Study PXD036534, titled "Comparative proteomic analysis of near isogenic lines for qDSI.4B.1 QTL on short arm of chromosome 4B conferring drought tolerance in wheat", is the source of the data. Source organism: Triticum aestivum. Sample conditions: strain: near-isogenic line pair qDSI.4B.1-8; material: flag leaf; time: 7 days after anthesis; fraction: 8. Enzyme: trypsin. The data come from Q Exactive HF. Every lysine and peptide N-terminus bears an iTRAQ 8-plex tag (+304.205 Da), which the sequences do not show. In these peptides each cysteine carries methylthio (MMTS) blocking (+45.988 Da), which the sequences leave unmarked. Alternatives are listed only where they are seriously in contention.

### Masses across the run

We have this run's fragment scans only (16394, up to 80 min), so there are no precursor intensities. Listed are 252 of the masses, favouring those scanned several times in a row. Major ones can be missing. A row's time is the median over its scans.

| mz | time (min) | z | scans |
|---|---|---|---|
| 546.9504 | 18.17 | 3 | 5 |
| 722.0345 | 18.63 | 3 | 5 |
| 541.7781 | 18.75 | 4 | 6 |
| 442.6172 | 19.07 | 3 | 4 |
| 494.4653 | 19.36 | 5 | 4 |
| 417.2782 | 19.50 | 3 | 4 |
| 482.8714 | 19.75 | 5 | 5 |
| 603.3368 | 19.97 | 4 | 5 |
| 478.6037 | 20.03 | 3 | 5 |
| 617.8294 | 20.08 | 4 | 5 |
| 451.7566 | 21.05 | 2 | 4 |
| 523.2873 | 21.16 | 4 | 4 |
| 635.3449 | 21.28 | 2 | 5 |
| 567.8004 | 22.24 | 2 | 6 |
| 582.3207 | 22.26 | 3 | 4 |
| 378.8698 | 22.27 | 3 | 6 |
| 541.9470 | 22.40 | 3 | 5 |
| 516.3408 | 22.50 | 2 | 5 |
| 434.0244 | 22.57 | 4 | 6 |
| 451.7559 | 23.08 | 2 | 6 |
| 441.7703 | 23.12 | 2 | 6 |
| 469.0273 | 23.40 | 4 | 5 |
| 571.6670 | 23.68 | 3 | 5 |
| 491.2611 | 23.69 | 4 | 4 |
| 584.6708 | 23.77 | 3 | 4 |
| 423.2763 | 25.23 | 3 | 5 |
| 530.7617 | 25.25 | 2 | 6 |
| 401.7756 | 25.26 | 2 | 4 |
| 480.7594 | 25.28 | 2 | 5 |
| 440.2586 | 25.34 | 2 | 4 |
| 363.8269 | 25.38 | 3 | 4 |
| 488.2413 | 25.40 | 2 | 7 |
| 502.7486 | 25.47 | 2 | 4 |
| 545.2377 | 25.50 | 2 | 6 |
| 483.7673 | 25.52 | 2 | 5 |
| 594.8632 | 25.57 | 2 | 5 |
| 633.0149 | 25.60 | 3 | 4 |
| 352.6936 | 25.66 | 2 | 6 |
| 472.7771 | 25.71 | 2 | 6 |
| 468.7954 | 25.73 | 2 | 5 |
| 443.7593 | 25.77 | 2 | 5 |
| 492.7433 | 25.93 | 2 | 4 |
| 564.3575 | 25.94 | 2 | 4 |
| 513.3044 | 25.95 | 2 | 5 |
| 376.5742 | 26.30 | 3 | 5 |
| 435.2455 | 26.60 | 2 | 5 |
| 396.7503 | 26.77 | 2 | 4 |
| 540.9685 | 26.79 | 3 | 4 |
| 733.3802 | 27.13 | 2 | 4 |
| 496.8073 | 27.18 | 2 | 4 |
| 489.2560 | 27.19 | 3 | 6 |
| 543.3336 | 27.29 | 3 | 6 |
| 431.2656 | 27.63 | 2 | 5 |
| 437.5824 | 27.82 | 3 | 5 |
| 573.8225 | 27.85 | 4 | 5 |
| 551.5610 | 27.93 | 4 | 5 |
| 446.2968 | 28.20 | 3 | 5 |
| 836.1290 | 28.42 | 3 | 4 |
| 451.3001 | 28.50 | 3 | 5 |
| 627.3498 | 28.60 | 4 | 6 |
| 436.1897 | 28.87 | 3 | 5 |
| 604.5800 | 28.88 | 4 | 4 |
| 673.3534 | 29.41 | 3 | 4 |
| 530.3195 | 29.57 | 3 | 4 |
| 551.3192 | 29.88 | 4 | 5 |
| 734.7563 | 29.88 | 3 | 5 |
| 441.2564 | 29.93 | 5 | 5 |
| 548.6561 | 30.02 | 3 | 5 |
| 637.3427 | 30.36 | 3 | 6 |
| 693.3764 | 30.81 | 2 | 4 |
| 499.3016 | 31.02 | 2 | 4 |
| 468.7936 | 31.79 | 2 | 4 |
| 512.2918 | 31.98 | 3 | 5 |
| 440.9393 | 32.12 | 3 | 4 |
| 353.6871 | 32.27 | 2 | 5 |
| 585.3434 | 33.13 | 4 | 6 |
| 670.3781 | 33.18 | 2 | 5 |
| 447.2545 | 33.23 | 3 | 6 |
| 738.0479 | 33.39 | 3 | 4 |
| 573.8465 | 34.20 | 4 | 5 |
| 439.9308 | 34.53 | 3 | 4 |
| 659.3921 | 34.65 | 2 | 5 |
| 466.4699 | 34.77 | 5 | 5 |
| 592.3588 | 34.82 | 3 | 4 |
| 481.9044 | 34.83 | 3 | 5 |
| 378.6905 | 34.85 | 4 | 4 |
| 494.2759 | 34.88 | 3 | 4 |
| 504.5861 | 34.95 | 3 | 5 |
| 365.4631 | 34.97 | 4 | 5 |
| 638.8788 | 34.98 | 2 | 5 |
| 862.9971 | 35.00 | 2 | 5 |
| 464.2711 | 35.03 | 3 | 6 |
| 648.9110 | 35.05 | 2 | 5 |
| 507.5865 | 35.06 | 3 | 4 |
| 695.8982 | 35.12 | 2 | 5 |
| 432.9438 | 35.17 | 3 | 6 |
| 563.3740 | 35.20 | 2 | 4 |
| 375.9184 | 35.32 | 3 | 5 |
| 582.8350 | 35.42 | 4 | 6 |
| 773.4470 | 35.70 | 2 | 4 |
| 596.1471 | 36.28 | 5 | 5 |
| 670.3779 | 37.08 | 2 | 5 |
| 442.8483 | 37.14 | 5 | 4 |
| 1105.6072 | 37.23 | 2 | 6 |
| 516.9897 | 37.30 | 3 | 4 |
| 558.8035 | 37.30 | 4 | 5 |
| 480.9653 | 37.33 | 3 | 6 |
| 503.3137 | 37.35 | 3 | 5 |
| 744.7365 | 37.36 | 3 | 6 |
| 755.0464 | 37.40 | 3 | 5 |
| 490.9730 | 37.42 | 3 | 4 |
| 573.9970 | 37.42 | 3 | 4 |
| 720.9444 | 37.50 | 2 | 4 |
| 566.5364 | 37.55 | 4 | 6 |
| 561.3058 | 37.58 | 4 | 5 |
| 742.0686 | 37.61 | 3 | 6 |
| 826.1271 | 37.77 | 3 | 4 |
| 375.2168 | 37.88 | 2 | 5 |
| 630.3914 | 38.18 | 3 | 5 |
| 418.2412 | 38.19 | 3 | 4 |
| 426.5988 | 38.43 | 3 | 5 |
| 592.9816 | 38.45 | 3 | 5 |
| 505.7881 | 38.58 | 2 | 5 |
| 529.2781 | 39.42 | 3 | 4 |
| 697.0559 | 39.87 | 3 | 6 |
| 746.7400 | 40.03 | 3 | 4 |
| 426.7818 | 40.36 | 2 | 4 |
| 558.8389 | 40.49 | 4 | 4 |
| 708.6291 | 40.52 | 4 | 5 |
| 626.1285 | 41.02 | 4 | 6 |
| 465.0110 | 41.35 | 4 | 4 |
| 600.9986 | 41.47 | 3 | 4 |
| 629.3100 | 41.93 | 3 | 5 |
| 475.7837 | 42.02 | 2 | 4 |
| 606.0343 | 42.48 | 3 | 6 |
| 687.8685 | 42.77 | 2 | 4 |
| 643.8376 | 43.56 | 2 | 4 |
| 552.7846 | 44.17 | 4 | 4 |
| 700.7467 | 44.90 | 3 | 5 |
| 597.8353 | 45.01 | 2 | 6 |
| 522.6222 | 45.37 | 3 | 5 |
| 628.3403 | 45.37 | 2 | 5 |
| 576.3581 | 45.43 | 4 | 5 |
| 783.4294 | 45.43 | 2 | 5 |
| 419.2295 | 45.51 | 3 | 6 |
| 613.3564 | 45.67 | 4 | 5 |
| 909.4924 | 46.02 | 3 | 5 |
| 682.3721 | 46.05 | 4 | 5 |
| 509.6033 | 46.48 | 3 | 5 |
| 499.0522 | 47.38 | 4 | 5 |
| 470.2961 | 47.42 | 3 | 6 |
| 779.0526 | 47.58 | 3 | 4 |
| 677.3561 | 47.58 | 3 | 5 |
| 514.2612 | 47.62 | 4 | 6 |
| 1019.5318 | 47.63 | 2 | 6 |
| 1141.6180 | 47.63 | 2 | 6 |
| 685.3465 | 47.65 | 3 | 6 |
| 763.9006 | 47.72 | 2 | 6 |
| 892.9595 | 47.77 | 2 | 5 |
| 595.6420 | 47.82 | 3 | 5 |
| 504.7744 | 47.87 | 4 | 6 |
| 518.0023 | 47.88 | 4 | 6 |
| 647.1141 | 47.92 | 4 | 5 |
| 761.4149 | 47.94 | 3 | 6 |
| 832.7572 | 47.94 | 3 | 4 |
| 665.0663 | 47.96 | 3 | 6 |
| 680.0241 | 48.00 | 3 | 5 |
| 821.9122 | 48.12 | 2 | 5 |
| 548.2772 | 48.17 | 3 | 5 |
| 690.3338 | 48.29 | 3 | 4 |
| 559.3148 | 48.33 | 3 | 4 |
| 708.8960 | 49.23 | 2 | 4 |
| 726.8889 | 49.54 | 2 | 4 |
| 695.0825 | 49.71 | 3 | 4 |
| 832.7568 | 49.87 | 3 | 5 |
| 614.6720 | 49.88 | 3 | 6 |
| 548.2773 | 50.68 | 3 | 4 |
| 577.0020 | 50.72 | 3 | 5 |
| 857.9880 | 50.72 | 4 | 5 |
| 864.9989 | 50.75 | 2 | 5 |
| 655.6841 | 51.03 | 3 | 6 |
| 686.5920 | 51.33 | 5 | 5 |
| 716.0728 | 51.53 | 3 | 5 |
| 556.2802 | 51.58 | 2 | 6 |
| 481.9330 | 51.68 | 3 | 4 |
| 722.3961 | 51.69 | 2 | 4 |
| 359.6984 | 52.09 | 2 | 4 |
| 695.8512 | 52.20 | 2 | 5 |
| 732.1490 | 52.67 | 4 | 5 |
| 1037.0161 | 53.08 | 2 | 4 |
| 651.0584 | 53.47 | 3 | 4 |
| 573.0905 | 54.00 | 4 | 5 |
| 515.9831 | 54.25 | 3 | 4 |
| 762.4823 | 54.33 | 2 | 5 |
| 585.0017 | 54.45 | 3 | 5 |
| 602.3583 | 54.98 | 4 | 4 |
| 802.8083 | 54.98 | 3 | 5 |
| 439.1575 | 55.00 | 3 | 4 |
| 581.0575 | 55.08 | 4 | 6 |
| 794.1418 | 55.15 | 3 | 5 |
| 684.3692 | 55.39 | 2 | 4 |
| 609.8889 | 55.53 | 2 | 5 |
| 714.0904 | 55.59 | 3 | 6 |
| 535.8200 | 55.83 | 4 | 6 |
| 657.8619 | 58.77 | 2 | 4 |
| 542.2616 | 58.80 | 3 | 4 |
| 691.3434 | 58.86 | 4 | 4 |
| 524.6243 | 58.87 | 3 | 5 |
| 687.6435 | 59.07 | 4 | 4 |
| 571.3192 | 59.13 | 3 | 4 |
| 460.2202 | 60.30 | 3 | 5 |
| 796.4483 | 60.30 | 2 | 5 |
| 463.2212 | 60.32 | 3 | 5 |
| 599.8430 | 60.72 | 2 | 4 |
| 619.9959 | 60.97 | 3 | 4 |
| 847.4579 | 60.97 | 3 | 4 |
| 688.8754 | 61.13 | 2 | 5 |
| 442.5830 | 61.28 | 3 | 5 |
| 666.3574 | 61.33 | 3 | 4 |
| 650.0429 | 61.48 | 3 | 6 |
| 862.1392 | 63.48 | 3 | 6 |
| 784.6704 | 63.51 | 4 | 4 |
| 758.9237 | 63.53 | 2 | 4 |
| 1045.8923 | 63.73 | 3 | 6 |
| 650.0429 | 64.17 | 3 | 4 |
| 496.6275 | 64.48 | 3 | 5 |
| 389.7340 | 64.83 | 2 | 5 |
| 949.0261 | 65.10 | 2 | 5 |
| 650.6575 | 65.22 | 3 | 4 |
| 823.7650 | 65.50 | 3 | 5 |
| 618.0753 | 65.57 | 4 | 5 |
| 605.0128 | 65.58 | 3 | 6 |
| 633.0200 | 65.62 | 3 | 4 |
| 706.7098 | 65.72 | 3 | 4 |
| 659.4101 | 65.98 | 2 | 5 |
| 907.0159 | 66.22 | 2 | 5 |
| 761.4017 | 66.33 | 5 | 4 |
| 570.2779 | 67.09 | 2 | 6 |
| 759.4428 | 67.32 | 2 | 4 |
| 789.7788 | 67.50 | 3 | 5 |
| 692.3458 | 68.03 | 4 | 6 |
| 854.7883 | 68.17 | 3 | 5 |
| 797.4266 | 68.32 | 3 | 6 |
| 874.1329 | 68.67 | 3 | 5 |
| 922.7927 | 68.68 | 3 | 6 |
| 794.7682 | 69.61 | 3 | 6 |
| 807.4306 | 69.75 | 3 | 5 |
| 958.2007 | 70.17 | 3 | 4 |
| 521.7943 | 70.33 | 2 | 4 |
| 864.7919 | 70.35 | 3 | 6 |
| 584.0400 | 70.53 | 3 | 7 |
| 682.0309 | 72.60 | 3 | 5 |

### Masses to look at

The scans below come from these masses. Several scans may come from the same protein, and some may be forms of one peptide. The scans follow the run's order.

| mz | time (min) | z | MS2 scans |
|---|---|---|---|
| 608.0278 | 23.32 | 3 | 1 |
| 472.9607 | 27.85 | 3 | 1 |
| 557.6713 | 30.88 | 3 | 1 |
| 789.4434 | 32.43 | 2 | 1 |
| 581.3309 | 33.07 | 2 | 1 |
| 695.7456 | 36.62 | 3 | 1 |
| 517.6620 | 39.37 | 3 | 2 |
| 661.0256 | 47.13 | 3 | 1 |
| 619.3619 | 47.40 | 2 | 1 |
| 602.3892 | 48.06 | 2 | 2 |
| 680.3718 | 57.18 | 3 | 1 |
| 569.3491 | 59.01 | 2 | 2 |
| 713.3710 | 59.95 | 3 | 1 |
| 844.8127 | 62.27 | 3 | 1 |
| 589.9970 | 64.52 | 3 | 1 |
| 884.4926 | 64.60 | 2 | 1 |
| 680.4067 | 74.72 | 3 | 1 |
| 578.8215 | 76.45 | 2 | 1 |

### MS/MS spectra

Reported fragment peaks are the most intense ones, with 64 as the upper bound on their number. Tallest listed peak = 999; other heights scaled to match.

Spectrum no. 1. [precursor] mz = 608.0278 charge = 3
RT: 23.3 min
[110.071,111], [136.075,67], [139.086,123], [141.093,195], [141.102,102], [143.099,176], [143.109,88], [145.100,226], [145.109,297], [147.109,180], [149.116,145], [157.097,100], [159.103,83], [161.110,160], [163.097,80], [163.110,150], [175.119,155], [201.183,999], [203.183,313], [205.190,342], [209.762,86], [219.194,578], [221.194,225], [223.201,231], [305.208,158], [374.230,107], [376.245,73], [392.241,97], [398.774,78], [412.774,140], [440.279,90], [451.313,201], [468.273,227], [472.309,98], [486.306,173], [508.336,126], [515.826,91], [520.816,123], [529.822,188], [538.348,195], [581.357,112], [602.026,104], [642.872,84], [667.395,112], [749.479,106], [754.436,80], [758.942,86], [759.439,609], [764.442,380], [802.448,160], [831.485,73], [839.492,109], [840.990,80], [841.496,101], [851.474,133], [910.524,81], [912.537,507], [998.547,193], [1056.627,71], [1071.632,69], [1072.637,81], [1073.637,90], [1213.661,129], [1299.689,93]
Top candidate: SKFSPESK (0.90)
What each peak is:
392.241 b1
412.774 b2++
451.313 y1
486.306 b3++
520.816 b4-H2O++
529.822 b4++
538.348 y2
602.026 prec-H2O+++
642.872 b6++
667.395 y3
764.442 y4
851.474 y5
998.547 y6

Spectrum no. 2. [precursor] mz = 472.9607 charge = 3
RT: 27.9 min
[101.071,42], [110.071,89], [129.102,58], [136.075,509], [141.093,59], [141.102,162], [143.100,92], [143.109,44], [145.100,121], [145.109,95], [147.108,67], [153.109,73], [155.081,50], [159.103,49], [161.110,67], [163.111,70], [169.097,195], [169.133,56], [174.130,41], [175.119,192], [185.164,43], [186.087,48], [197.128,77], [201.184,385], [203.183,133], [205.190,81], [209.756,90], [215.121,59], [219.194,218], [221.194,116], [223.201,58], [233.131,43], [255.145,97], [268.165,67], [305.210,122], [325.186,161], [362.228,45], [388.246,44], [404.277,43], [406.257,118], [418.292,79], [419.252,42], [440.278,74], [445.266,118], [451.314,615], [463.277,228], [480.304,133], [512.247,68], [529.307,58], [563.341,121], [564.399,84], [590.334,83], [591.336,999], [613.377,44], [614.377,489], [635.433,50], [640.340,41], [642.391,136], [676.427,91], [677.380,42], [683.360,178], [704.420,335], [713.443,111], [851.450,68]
Top candidate: TGQIVYK (0.99)
What each peak is:
101.071 immonium Q
136.075 immonium Y
186.087 internal GQ
305.210 tag ion
406.257 b1
445.266 b2-H2O
451.314 y1
463.277 b2
563.341 a3
591.336 b3
614.377 y2
676.427 a4
704.420 b4
713.443 y3

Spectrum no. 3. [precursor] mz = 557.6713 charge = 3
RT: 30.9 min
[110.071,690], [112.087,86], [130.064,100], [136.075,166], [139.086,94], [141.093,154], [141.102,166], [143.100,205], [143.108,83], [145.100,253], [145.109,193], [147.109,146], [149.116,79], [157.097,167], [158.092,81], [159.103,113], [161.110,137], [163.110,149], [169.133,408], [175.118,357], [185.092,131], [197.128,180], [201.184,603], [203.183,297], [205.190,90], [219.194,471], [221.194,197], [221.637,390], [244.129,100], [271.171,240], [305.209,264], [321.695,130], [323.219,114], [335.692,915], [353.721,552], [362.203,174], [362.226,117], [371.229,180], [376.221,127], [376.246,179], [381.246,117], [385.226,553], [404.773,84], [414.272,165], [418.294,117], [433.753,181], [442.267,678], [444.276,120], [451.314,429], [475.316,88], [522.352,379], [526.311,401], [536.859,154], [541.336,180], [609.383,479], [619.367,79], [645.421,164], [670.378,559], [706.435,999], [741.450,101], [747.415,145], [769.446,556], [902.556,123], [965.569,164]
Top candidate: HVEVPVPSAK (0.99)
What each peak is:
110.071 immonium H
157.097 internal PS-CO
169.133 internal VP-CO
185.092 internal PS
197.128 internal VP
221.637 b1++
271.171 b2++
305.209 tag ion
335.692 b3++
353.721 y4++
376.221 b4-H2O++
385.226 b4++
414.272 a1
433.753 b5++
442.267 b1
451.314 y1
522.352 y2
541.336 b2
609.383 y3
670.378 b3
706.435 y4
741.450 a4
769.446 b4
902.556 y6
965.569 b6

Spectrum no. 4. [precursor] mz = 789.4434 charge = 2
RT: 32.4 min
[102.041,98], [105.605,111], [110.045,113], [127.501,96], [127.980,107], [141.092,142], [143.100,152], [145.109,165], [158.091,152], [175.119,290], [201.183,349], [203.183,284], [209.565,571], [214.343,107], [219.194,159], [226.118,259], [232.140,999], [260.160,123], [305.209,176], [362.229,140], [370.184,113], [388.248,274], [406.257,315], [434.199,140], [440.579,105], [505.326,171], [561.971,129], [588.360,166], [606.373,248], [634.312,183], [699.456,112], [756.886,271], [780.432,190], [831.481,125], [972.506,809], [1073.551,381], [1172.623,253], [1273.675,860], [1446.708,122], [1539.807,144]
Top candidate: TVTPQITVSDGR (0.99)
What each peak is:
158.091 y1-NH3
175.119 y1
226.118 internal PQ
232.140 y2
305.209 tag ion
406.257 b1
434.199 y4
505.326 b2
588.360 b3-H2O
606.373 b3
634.312 y6
780.432 prec-H2O++
831.481 b5
972.506 y9
1073.551 y10
1172.623 y11

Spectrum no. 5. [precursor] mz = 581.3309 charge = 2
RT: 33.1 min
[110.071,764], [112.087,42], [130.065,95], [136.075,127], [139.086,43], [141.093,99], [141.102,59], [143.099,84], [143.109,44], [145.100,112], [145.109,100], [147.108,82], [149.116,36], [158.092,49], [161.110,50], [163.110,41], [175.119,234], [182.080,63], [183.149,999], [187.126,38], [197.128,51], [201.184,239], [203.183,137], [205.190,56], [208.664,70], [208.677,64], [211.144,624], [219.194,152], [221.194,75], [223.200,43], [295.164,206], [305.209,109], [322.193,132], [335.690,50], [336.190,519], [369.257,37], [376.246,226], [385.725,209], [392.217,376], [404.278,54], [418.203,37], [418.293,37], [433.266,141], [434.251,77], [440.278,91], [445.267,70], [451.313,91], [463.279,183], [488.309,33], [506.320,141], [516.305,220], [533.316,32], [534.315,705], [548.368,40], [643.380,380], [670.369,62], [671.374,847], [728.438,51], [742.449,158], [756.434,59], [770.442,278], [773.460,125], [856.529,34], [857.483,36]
Top candidate: ASAHVPLY (0.99)
What each peak is:
110.071 immonium H
136.075 immonium Y
182.080 y1
183.149 internal PL-CO
197.128 internal VP
211.144 internal PL
295.164 y2
305.209 tag ion
336.190 b4++
376.246 b1
385.725 b5++
392.217 y3
434.251 b6++
445.267 b2-H2O
463.279 b2
506.320 a3
516.305 b3-H2O
534.315 b3
643.380 a4
671.374 b4
742.449 a5
770.442 b5

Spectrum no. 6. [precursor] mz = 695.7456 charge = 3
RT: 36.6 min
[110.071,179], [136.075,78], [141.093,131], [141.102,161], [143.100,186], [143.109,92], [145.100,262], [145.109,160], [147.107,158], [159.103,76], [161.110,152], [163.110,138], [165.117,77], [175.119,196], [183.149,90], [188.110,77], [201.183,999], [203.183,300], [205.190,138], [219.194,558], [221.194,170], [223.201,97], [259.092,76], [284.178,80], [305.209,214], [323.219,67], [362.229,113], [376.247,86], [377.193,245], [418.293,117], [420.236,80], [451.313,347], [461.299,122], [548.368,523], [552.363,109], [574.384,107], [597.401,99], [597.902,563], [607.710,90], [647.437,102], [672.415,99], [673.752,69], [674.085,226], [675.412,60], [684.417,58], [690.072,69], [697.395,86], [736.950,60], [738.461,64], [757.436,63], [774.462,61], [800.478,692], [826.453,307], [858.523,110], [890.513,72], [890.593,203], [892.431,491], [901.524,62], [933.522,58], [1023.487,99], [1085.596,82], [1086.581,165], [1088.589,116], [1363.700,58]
Top candidate: not identified

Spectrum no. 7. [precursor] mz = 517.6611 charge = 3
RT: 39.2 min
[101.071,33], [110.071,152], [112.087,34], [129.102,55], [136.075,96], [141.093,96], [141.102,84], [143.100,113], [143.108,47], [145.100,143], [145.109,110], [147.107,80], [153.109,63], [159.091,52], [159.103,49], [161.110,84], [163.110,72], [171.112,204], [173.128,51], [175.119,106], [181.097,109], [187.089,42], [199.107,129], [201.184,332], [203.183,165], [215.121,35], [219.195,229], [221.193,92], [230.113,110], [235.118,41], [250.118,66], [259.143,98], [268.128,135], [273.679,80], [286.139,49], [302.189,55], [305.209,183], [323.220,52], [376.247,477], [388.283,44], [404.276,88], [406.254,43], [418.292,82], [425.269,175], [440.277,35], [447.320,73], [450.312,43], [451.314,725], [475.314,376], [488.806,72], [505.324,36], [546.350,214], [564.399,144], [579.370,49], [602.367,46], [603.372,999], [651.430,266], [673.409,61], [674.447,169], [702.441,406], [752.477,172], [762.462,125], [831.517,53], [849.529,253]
Top candidate: AVAGVPTSLK (0.99)
What each peak is:
171.112 internal VA
181.097 internal PT-H2O
199.107 internal PT
268.128 internal PTS-H2O
286.139 internal PTS
305.209 tag ion
376.247 b1
425.269 y5++
447.320 a2
451.314 y1
475.314 b2
546.350 b3
564.399 y2
603.372 b4
651.430 y3
674.447 a5
702.441 b5
752.477 y4
831.517 y5-H2O
849.529 y5

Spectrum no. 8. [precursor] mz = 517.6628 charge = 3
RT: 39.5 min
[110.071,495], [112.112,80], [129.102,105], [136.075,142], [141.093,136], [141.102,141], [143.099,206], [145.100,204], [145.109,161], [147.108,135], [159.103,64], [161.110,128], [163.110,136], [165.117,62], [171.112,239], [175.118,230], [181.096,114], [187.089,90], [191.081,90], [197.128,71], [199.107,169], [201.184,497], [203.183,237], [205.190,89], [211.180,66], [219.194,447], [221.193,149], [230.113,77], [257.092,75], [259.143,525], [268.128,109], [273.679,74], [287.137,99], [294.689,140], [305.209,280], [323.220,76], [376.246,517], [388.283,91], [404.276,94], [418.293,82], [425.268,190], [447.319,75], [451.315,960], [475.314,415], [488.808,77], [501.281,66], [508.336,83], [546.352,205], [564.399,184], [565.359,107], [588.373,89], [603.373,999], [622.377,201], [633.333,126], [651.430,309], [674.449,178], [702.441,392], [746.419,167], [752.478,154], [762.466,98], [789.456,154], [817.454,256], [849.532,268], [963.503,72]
Same precursor as scan 7 and at about the same time. The peaks in common include that scan's b4, b5, y1, y2, y3, y4, y5 and y5++.
Top candidate: AVAGVPTSLK (0.99)
What each peak is:
305.209 tag ion
376.246 b1
425.268 y5++
447.319 a2
451.315 y1
475.314 b2
546.352 b3
564.399 y2
603.373 b4
651.430 y3
674.449 a5
702.441 b5
752.478 y4
849.532 y5

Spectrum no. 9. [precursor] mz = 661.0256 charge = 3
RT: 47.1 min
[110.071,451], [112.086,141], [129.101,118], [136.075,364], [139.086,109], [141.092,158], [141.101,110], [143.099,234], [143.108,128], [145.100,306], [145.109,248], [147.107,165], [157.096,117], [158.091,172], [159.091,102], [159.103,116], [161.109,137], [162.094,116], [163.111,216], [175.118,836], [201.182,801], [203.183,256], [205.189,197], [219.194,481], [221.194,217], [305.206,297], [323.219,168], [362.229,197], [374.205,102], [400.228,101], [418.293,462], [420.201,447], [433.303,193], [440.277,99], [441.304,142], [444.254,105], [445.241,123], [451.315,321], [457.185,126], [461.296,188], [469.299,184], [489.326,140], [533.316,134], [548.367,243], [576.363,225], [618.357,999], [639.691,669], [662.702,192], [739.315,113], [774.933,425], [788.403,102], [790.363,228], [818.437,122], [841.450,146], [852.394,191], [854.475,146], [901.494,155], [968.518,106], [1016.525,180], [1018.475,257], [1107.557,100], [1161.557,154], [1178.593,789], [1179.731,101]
Top candidate: no confident match

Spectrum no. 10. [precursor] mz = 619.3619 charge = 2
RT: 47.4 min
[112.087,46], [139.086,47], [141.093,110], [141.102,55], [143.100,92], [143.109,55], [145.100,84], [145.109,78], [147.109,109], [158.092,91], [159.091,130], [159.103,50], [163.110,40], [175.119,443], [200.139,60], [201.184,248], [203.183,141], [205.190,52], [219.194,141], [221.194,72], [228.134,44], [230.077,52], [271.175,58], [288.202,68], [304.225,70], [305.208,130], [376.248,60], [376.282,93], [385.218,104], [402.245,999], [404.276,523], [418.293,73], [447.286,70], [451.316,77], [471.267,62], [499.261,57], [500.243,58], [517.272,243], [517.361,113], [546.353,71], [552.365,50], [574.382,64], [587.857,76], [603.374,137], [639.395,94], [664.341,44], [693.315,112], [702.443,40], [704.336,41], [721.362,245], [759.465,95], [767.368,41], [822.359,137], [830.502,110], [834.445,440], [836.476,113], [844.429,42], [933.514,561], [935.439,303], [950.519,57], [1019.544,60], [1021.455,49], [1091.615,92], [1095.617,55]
Top candidate: VIGFDNLR (0.98)
What each peak is:
112.087 immonium R-NH3
158.092 y1-NH3
175.119 y1
200.139 internal NL-CO
228.134 internal NL
230.077 internal DN
271.175 y2-NH3
288.202 y2
376.282 a1
385.218 y3-NH3
402.245 y3
404.276 b1
499.261 y4-H2O
500.243 y4-NH3
517.272 y4
517.361 b2
574.382 b3
664.341 y5
704.336 y6-NH3
721.362 y6
834.445 y7
836.476 b5
950.519 b6

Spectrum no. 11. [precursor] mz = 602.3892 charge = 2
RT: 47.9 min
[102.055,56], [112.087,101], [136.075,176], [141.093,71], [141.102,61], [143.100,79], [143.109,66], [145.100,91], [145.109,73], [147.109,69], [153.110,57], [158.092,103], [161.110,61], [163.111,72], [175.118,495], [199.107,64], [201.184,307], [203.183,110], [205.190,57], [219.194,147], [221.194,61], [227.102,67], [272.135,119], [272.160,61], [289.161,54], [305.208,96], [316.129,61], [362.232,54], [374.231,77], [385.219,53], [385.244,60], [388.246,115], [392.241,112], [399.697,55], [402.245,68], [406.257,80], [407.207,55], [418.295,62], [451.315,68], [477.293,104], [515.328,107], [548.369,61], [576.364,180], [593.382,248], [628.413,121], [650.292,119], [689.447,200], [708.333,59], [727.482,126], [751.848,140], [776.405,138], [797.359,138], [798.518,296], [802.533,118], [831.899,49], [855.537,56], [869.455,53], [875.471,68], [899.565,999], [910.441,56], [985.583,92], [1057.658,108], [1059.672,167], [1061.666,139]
Top candidate: TAVLLLNR (0.99)
What each peak is:
112.087 immonium R-NH3
158.092 y1-NH3
175.118 y1
272.135 y2-NH3
289.161 y2
385.219 y3-NH3
402.245 y3
406.257 b1
477.293 b2
515.328 y4
548.369 a3
576.364 b3
593.382 prec-H2O++
628.413 y5
689.447 b4
727.482 y6
798.518 y7
802.533 b5

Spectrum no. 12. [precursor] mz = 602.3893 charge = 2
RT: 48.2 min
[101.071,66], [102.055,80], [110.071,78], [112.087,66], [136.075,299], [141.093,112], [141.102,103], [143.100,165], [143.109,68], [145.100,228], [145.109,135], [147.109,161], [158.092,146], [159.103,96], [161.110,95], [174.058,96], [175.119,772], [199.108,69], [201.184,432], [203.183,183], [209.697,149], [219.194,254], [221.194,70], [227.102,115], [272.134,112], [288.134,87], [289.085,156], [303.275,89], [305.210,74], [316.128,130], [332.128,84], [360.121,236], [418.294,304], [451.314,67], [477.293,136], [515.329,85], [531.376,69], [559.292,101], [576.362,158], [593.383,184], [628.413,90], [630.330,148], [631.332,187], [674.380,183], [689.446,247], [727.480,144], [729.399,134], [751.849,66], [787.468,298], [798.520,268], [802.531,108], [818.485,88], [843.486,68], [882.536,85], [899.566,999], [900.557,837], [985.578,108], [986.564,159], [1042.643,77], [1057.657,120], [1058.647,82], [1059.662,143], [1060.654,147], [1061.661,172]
The same precursor as scan 11 and at about the same time. Shared peaks include that scan's b3, b4, b5, y1, y4, y5, y6 and y7.
Top candidate: TAVLLLNR (0.99)
What each peak is:
112.087 immonium R-NH3
158.092 y1-NH3
175.119 y1
272.134 y2-NH3
305.210 tag ion
477.293 b2
515.329 y4
576.362 b3
593.383 prec-H2O++
628.413 y5
689.446 b4
727.480 y6
798.520 y7
802.531 b5

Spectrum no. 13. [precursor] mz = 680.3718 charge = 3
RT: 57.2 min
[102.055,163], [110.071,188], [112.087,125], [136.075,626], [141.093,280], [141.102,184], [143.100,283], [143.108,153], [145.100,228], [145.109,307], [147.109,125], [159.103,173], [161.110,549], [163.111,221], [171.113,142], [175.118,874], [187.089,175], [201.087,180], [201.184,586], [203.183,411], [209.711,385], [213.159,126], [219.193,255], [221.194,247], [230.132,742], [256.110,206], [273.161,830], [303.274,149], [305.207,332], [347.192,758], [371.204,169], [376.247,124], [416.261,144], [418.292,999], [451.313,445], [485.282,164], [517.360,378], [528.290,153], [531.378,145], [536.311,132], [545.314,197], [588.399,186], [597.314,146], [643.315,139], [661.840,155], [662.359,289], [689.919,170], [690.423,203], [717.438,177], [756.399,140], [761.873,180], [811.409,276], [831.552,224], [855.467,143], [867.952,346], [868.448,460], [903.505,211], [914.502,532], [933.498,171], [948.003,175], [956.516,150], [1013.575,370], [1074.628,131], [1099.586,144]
Top candidate: LVAEEGYTVLDVRDR (0.99)
What each peak is:
102.055 immonium E
112.087 immonium R-NH3
136.075 immonium Y
175.118 y1
273.161 y4++
371.204 internal DVR
418.292 b1
517.360 b2
528.290 y4-NH3
545.314 y4
588.399 b3
597.314 y10++
643.315 y5-NH3
661.840 y11++
717.438 b4
756.399 y6-NH3
761.873 y13++
811.409 y14++
855.467 y7-NH3
903.505 b6
956.516 y8-NH3

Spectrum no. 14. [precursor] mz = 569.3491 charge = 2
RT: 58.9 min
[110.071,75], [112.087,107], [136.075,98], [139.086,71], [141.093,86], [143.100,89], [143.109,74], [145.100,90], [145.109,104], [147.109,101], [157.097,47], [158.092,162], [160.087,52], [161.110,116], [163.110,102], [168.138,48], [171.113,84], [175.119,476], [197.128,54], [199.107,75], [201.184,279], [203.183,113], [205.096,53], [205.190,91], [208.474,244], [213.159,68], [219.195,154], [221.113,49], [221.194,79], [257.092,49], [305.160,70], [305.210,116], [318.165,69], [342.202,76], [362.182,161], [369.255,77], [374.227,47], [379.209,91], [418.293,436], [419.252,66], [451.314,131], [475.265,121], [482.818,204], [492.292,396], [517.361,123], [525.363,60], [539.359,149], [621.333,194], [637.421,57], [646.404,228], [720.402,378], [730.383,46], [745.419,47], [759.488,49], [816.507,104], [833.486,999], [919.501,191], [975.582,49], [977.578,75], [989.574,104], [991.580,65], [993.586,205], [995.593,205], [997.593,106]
Top candidate: LVELGFR (0.99)
What each peak is:
112.087 immonium R-NH3
158.092 y1-NH3
175.119 y1
305.160 y2-NH3
305.210 tag ion
342.202 internal VEL
362.182 y3-NH3
379.209 y3
418.293 b1
475.265 y4-NH3
492.292 y4
517.361 b2
621.333 y5
646.404 b3
720.402 y6
759.488 b4
816.507 b5

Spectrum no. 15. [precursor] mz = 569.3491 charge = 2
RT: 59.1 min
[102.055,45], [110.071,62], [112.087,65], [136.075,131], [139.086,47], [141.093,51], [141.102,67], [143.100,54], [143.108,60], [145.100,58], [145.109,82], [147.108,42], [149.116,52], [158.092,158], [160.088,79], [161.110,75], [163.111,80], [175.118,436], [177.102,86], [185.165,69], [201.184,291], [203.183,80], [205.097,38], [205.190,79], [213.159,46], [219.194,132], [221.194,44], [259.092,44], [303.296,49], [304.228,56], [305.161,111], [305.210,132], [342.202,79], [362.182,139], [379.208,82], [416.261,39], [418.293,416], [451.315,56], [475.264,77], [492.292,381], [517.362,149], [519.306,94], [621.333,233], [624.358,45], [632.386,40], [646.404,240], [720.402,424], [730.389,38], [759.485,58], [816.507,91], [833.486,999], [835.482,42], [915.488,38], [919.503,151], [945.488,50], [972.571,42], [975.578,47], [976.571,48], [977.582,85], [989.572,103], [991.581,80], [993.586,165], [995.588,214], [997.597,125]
Same precursor as scan 14 and at about the same time. The peaks in common include that scan's b3, b4, b5, y1, y3, y4, y5 and y6.
Top candidate: LVELGFR (0.99)
What each peak is:
102.055 immonium E
112.087 immonium R-NH3
158.092 y1-NH3
175.118 y1
305.161 y2-NH3
305.210 tag ion
342.202 internal VEL
362.182 y3-NH3
379.208 y3
418.293 b1
475.264 y4-NH3
492.292 y4
517.362 b2
621.333 y5
646.404 b3
720.402 y6
759.485 b4
816.507 b5

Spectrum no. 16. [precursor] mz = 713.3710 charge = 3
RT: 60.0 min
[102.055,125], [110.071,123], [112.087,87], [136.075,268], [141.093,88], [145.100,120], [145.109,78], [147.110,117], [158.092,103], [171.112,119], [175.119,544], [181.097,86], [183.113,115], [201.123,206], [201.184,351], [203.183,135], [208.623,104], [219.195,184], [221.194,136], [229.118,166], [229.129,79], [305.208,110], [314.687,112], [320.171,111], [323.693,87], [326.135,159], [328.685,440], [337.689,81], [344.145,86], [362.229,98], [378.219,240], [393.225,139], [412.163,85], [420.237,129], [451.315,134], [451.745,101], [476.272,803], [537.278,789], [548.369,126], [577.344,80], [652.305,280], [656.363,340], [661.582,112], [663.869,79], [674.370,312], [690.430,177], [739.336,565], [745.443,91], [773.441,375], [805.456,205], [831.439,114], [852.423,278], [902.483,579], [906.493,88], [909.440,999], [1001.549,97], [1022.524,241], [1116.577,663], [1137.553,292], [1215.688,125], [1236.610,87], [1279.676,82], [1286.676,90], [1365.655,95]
Top candidate: GNPTVEVDIGLSDGSFAR (0.99)
What each peak is:
102.055 immonium E
112.087 immonium R-NH3
158.092 y1-NH3
171.112 internal IG
175.119 y1
183.113 internal TV-H2O
201.123 internal TV
229.118 internal VE
229.129 y2-NH3
305.208 tag ion
326.135 internal EVD-H2O
344.145 internal EVD
362.229 b1
393.225 y3
476.272 b2
537.278 y5
652.305 y6
656.363 b4-H2O
674.370 b4
739.336 y7
745.443 a5
773.441 b5
852.423 y8
902.483 b6
909.440 y9
1001.549 b7
1022.524 y10
1116.577 b8
1137.553 y11
1236.610 y12
1286.676 b10
1365.655 y13

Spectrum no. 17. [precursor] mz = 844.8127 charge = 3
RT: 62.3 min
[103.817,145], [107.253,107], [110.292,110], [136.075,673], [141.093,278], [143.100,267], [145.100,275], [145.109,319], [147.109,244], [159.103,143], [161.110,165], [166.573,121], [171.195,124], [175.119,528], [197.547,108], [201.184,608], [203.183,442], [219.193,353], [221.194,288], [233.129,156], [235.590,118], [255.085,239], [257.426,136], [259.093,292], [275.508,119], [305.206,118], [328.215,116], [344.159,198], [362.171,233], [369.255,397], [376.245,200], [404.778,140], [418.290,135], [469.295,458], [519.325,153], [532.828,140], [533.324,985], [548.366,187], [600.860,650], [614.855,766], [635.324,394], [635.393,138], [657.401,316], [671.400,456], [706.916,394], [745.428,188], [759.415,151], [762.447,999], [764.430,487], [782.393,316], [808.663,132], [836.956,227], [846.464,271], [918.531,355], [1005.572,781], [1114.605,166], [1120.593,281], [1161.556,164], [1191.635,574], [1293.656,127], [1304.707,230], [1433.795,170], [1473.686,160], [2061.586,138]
Top candidate: KAEQYLADSGVPYTIIR (0.99)
What each peak is:
136.075 immonium Y
175.119 y1
344.159 internal PYT-H2O
362.171 internal PYT
369.255 b1++
404.778 b2++
469.295 b3++
533.324 b4++
614.855 b5++
671.400 b6++
706.916 b7++
745.428 y6-NH3
762.447 y6
764.430 b8++
918.531 y8
1005.572 y9
1114.605 b15-NH3++
1120.593 y10
1191.635 y11
1304.707 y12

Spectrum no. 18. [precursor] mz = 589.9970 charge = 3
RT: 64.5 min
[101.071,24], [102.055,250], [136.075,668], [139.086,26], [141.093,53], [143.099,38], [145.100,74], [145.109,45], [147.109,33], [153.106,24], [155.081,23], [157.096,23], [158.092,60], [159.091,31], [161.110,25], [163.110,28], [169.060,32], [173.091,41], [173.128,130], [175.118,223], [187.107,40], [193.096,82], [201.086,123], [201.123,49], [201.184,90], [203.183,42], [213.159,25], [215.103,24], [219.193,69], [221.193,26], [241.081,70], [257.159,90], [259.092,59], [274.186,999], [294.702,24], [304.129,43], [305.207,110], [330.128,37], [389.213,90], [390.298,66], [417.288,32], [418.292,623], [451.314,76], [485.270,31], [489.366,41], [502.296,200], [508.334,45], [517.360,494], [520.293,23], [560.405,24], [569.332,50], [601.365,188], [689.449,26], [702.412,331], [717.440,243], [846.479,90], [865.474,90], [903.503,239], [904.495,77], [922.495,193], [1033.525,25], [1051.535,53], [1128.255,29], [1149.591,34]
Compared with scan 13, the neutral mass is about 271.12 Da lighter. Recurring here: that scan's b1, b2, b4, b6 and y1. Moved by the same mass: scan 13's y4 to 274.186 (y2 here).
Top candidate: LVAEEGYTVLDVR (0.99)
What each peak is:
102.055 immonium E
136.075 immonium Y
158.092 y1-NH3
173.091 internal AE-CO
173.128 internal TV-CO
175.118 y1
187.107 internal DV-CO
201.086 internal AE
201.123 internal TV
213.159 internal VL
215.103 internal DV
241.081 internal EE-H2O
257.159 y2-NH3
259.092 internal EE
274.186 y2
330.128 internal AEE
389.213 y3
390.298 a1
418.292 b1
485.270 y4-NH3
489.366 a2
502.296 y4
517.360 b2
560.405 a3
601.365 y5
689.449 a4
702.412 y6
717.440 b4
846.479 b5
865.474 y7
903.503 b6
904.495 y8-H2O
922.495 y8
1033.525 y9-H2O
1051.535 y9

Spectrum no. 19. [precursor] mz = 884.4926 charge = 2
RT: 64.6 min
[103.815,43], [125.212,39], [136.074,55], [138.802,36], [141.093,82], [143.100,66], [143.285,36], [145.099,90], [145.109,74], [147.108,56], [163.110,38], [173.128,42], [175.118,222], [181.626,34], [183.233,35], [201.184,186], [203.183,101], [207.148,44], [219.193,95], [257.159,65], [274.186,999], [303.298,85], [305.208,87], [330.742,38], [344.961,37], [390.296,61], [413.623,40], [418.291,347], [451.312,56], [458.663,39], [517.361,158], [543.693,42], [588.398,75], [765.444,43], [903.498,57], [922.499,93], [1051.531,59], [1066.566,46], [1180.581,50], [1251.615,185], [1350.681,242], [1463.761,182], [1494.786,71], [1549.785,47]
The same neutral mass as scan 18, in a different charge state and at about the same time. Shared peaks include that scan's b1, b2, b6, y1, y2, y8 and y9.
Top candidate: LVAEEGYTVLDVR (0.99)
What each peak is:
136.074 immonium Y
175.118 y1
257.159 y2-NH3
274.186 y2
390.296 a1
418.291 b1
517.361 b2
588.398 b3
903.498 b6
922.499 y8
1051.531 y9
1066.566 b7
1180.581 y10
1251.615 y11
1350.681 y12
1494.786 b11

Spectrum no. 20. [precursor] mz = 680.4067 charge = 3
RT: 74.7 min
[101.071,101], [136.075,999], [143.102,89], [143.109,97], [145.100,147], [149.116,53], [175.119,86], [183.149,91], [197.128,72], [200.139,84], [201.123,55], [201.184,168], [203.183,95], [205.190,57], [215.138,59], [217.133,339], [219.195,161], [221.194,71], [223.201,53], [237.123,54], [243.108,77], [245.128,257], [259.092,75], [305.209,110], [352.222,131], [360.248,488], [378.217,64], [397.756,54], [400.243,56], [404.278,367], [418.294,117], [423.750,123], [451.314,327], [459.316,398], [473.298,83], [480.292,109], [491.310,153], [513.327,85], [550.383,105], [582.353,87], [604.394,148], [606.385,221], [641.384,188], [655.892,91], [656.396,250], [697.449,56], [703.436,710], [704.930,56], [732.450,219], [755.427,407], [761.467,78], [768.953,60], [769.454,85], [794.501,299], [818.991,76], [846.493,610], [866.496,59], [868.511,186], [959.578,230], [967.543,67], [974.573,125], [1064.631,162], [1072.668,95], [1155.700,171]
Top candidate: no peptide assigned

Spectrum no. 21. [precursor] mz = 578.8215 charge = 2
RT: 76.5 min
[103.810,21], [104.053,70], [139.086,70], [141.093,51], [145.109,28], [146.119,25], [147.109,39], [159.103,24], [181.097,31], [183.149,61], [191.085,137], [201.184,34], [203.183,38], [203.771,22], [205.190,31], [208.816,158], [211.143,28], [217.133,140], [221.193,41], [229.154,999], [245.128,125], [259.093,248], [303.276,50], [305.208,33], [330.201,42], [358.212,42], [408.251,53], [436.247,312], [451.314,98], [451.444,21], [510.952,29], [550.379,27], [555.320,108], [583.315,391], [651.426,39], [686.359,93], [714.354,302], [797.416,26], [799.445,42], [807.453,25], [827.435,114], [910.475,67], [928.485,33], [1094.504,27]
Top candidate: MFMLTPL (0.95)
What each peak is:
104.053 immonium M
211.143 y2-H2O
217.133 internal ML-CO
229.154 y2
245.128 internal ML
305.208 tag ion
330.201 y3
408.251 a1
436.247 b1
555.320 a2
583.315 b2
686.359 a3
714.354 b3
799.445 a4
827.435 b4
910.475 b5-H2O
928.485 b5

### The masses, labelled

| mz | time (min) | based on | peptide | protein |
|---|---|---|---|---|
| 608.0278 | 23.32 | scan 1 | SKFSPESK | Rhodanese domain-containing protein (A0A3B6KHU9) |
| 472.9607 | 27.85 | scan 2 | TGQIVYK | NAD(P)-binding domain-containing protein (A0A3B5XTZ8) |
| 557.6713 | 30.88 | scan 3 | HVEVPVPSAK | Enoyl reductase (ER) domain-containing protein (A0A9R1E099) |
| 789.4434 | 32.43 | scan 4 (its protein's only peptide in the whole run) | TVTPQITVSDGR | galactinol--sucrose galactosyltransferase (A0A9R1JLH4) (rests on one peptide) |
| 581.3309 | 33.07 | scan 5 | ASAHVPLY | Rhodanese domain-containing protein (A0A3B6KHU9) |
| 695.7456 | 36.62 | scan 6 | unknown | - |
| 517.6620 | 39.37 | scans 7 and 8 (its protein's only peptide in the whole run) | AVAGVPTSLK | ribose-5-phosphate isomerase (A0A9R1JGG4) (rests on one peptide) |
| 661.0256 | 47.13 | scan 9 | unknown | - |
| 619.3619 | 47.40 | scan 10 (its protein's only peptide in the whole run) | VIGFDNLR | RBCS1 (rests on one peptide) |
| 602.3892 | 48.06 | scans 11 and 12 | TAVLLLNR | Alpha-galactosidase (A0A9R1IQE1) |
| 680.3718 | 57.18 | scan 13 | LVAEEGYTVLDVRDR | Rhodanese domain-containing protein (A0A3B6KHU9) |
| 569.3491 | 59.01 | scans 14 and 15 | LVELGFR | NAD-dependent epimerase/dehydratase domain-containing protein (A0A1D6CV91) |
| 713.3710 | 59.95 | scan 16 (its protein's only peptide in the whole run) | GNPTVEVDIGLSDGSFAR | phosphopyruvate hydratase (A0A3B6R8C7) (rests on one peptide) |
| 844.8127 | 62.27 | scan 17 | KAEQYLADSGVPYTIIR | NAD(P)-binding domain-containing protein (A0A3B5XTZ8) |
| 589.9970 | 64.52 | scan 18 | LVAEEGYTVLDVR | Rhodanese domain-containing protein (A0A3B6KHU9) |
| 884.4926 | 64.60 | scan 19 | LVAEEGYTVLDVR | Rhodanese domain-containing protein (A0A3B6KHU9) |
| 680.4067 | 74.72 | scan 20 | unknown | - |
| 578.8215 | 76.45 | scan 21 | MFMLTPL | Alpha-galactosidase (A0A9R1IQE1) |

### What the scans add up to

- Scans 1, 5, 13, 18 and 19: 4 peptides of Rhodanese domain-containing protein (LOC123106935, A0A3B6KHU9). These scans cover residues 61-75, 85-92 and 134-141 of its 238 residues.
- Scans 2 and 17: 2 peptides of NAD(P)-binding domain-containing protein (A0A3B5XTZ8). These scans cover residues 62-68 and 203-219 of its 299 residues.
- Scans 11, 12 and 21: 2 peptides of Alpha-galactosidase (CFC21_006525, A0A9R1IQE1). These scans cover residues 344-351 and 404-410 of its 415 residues.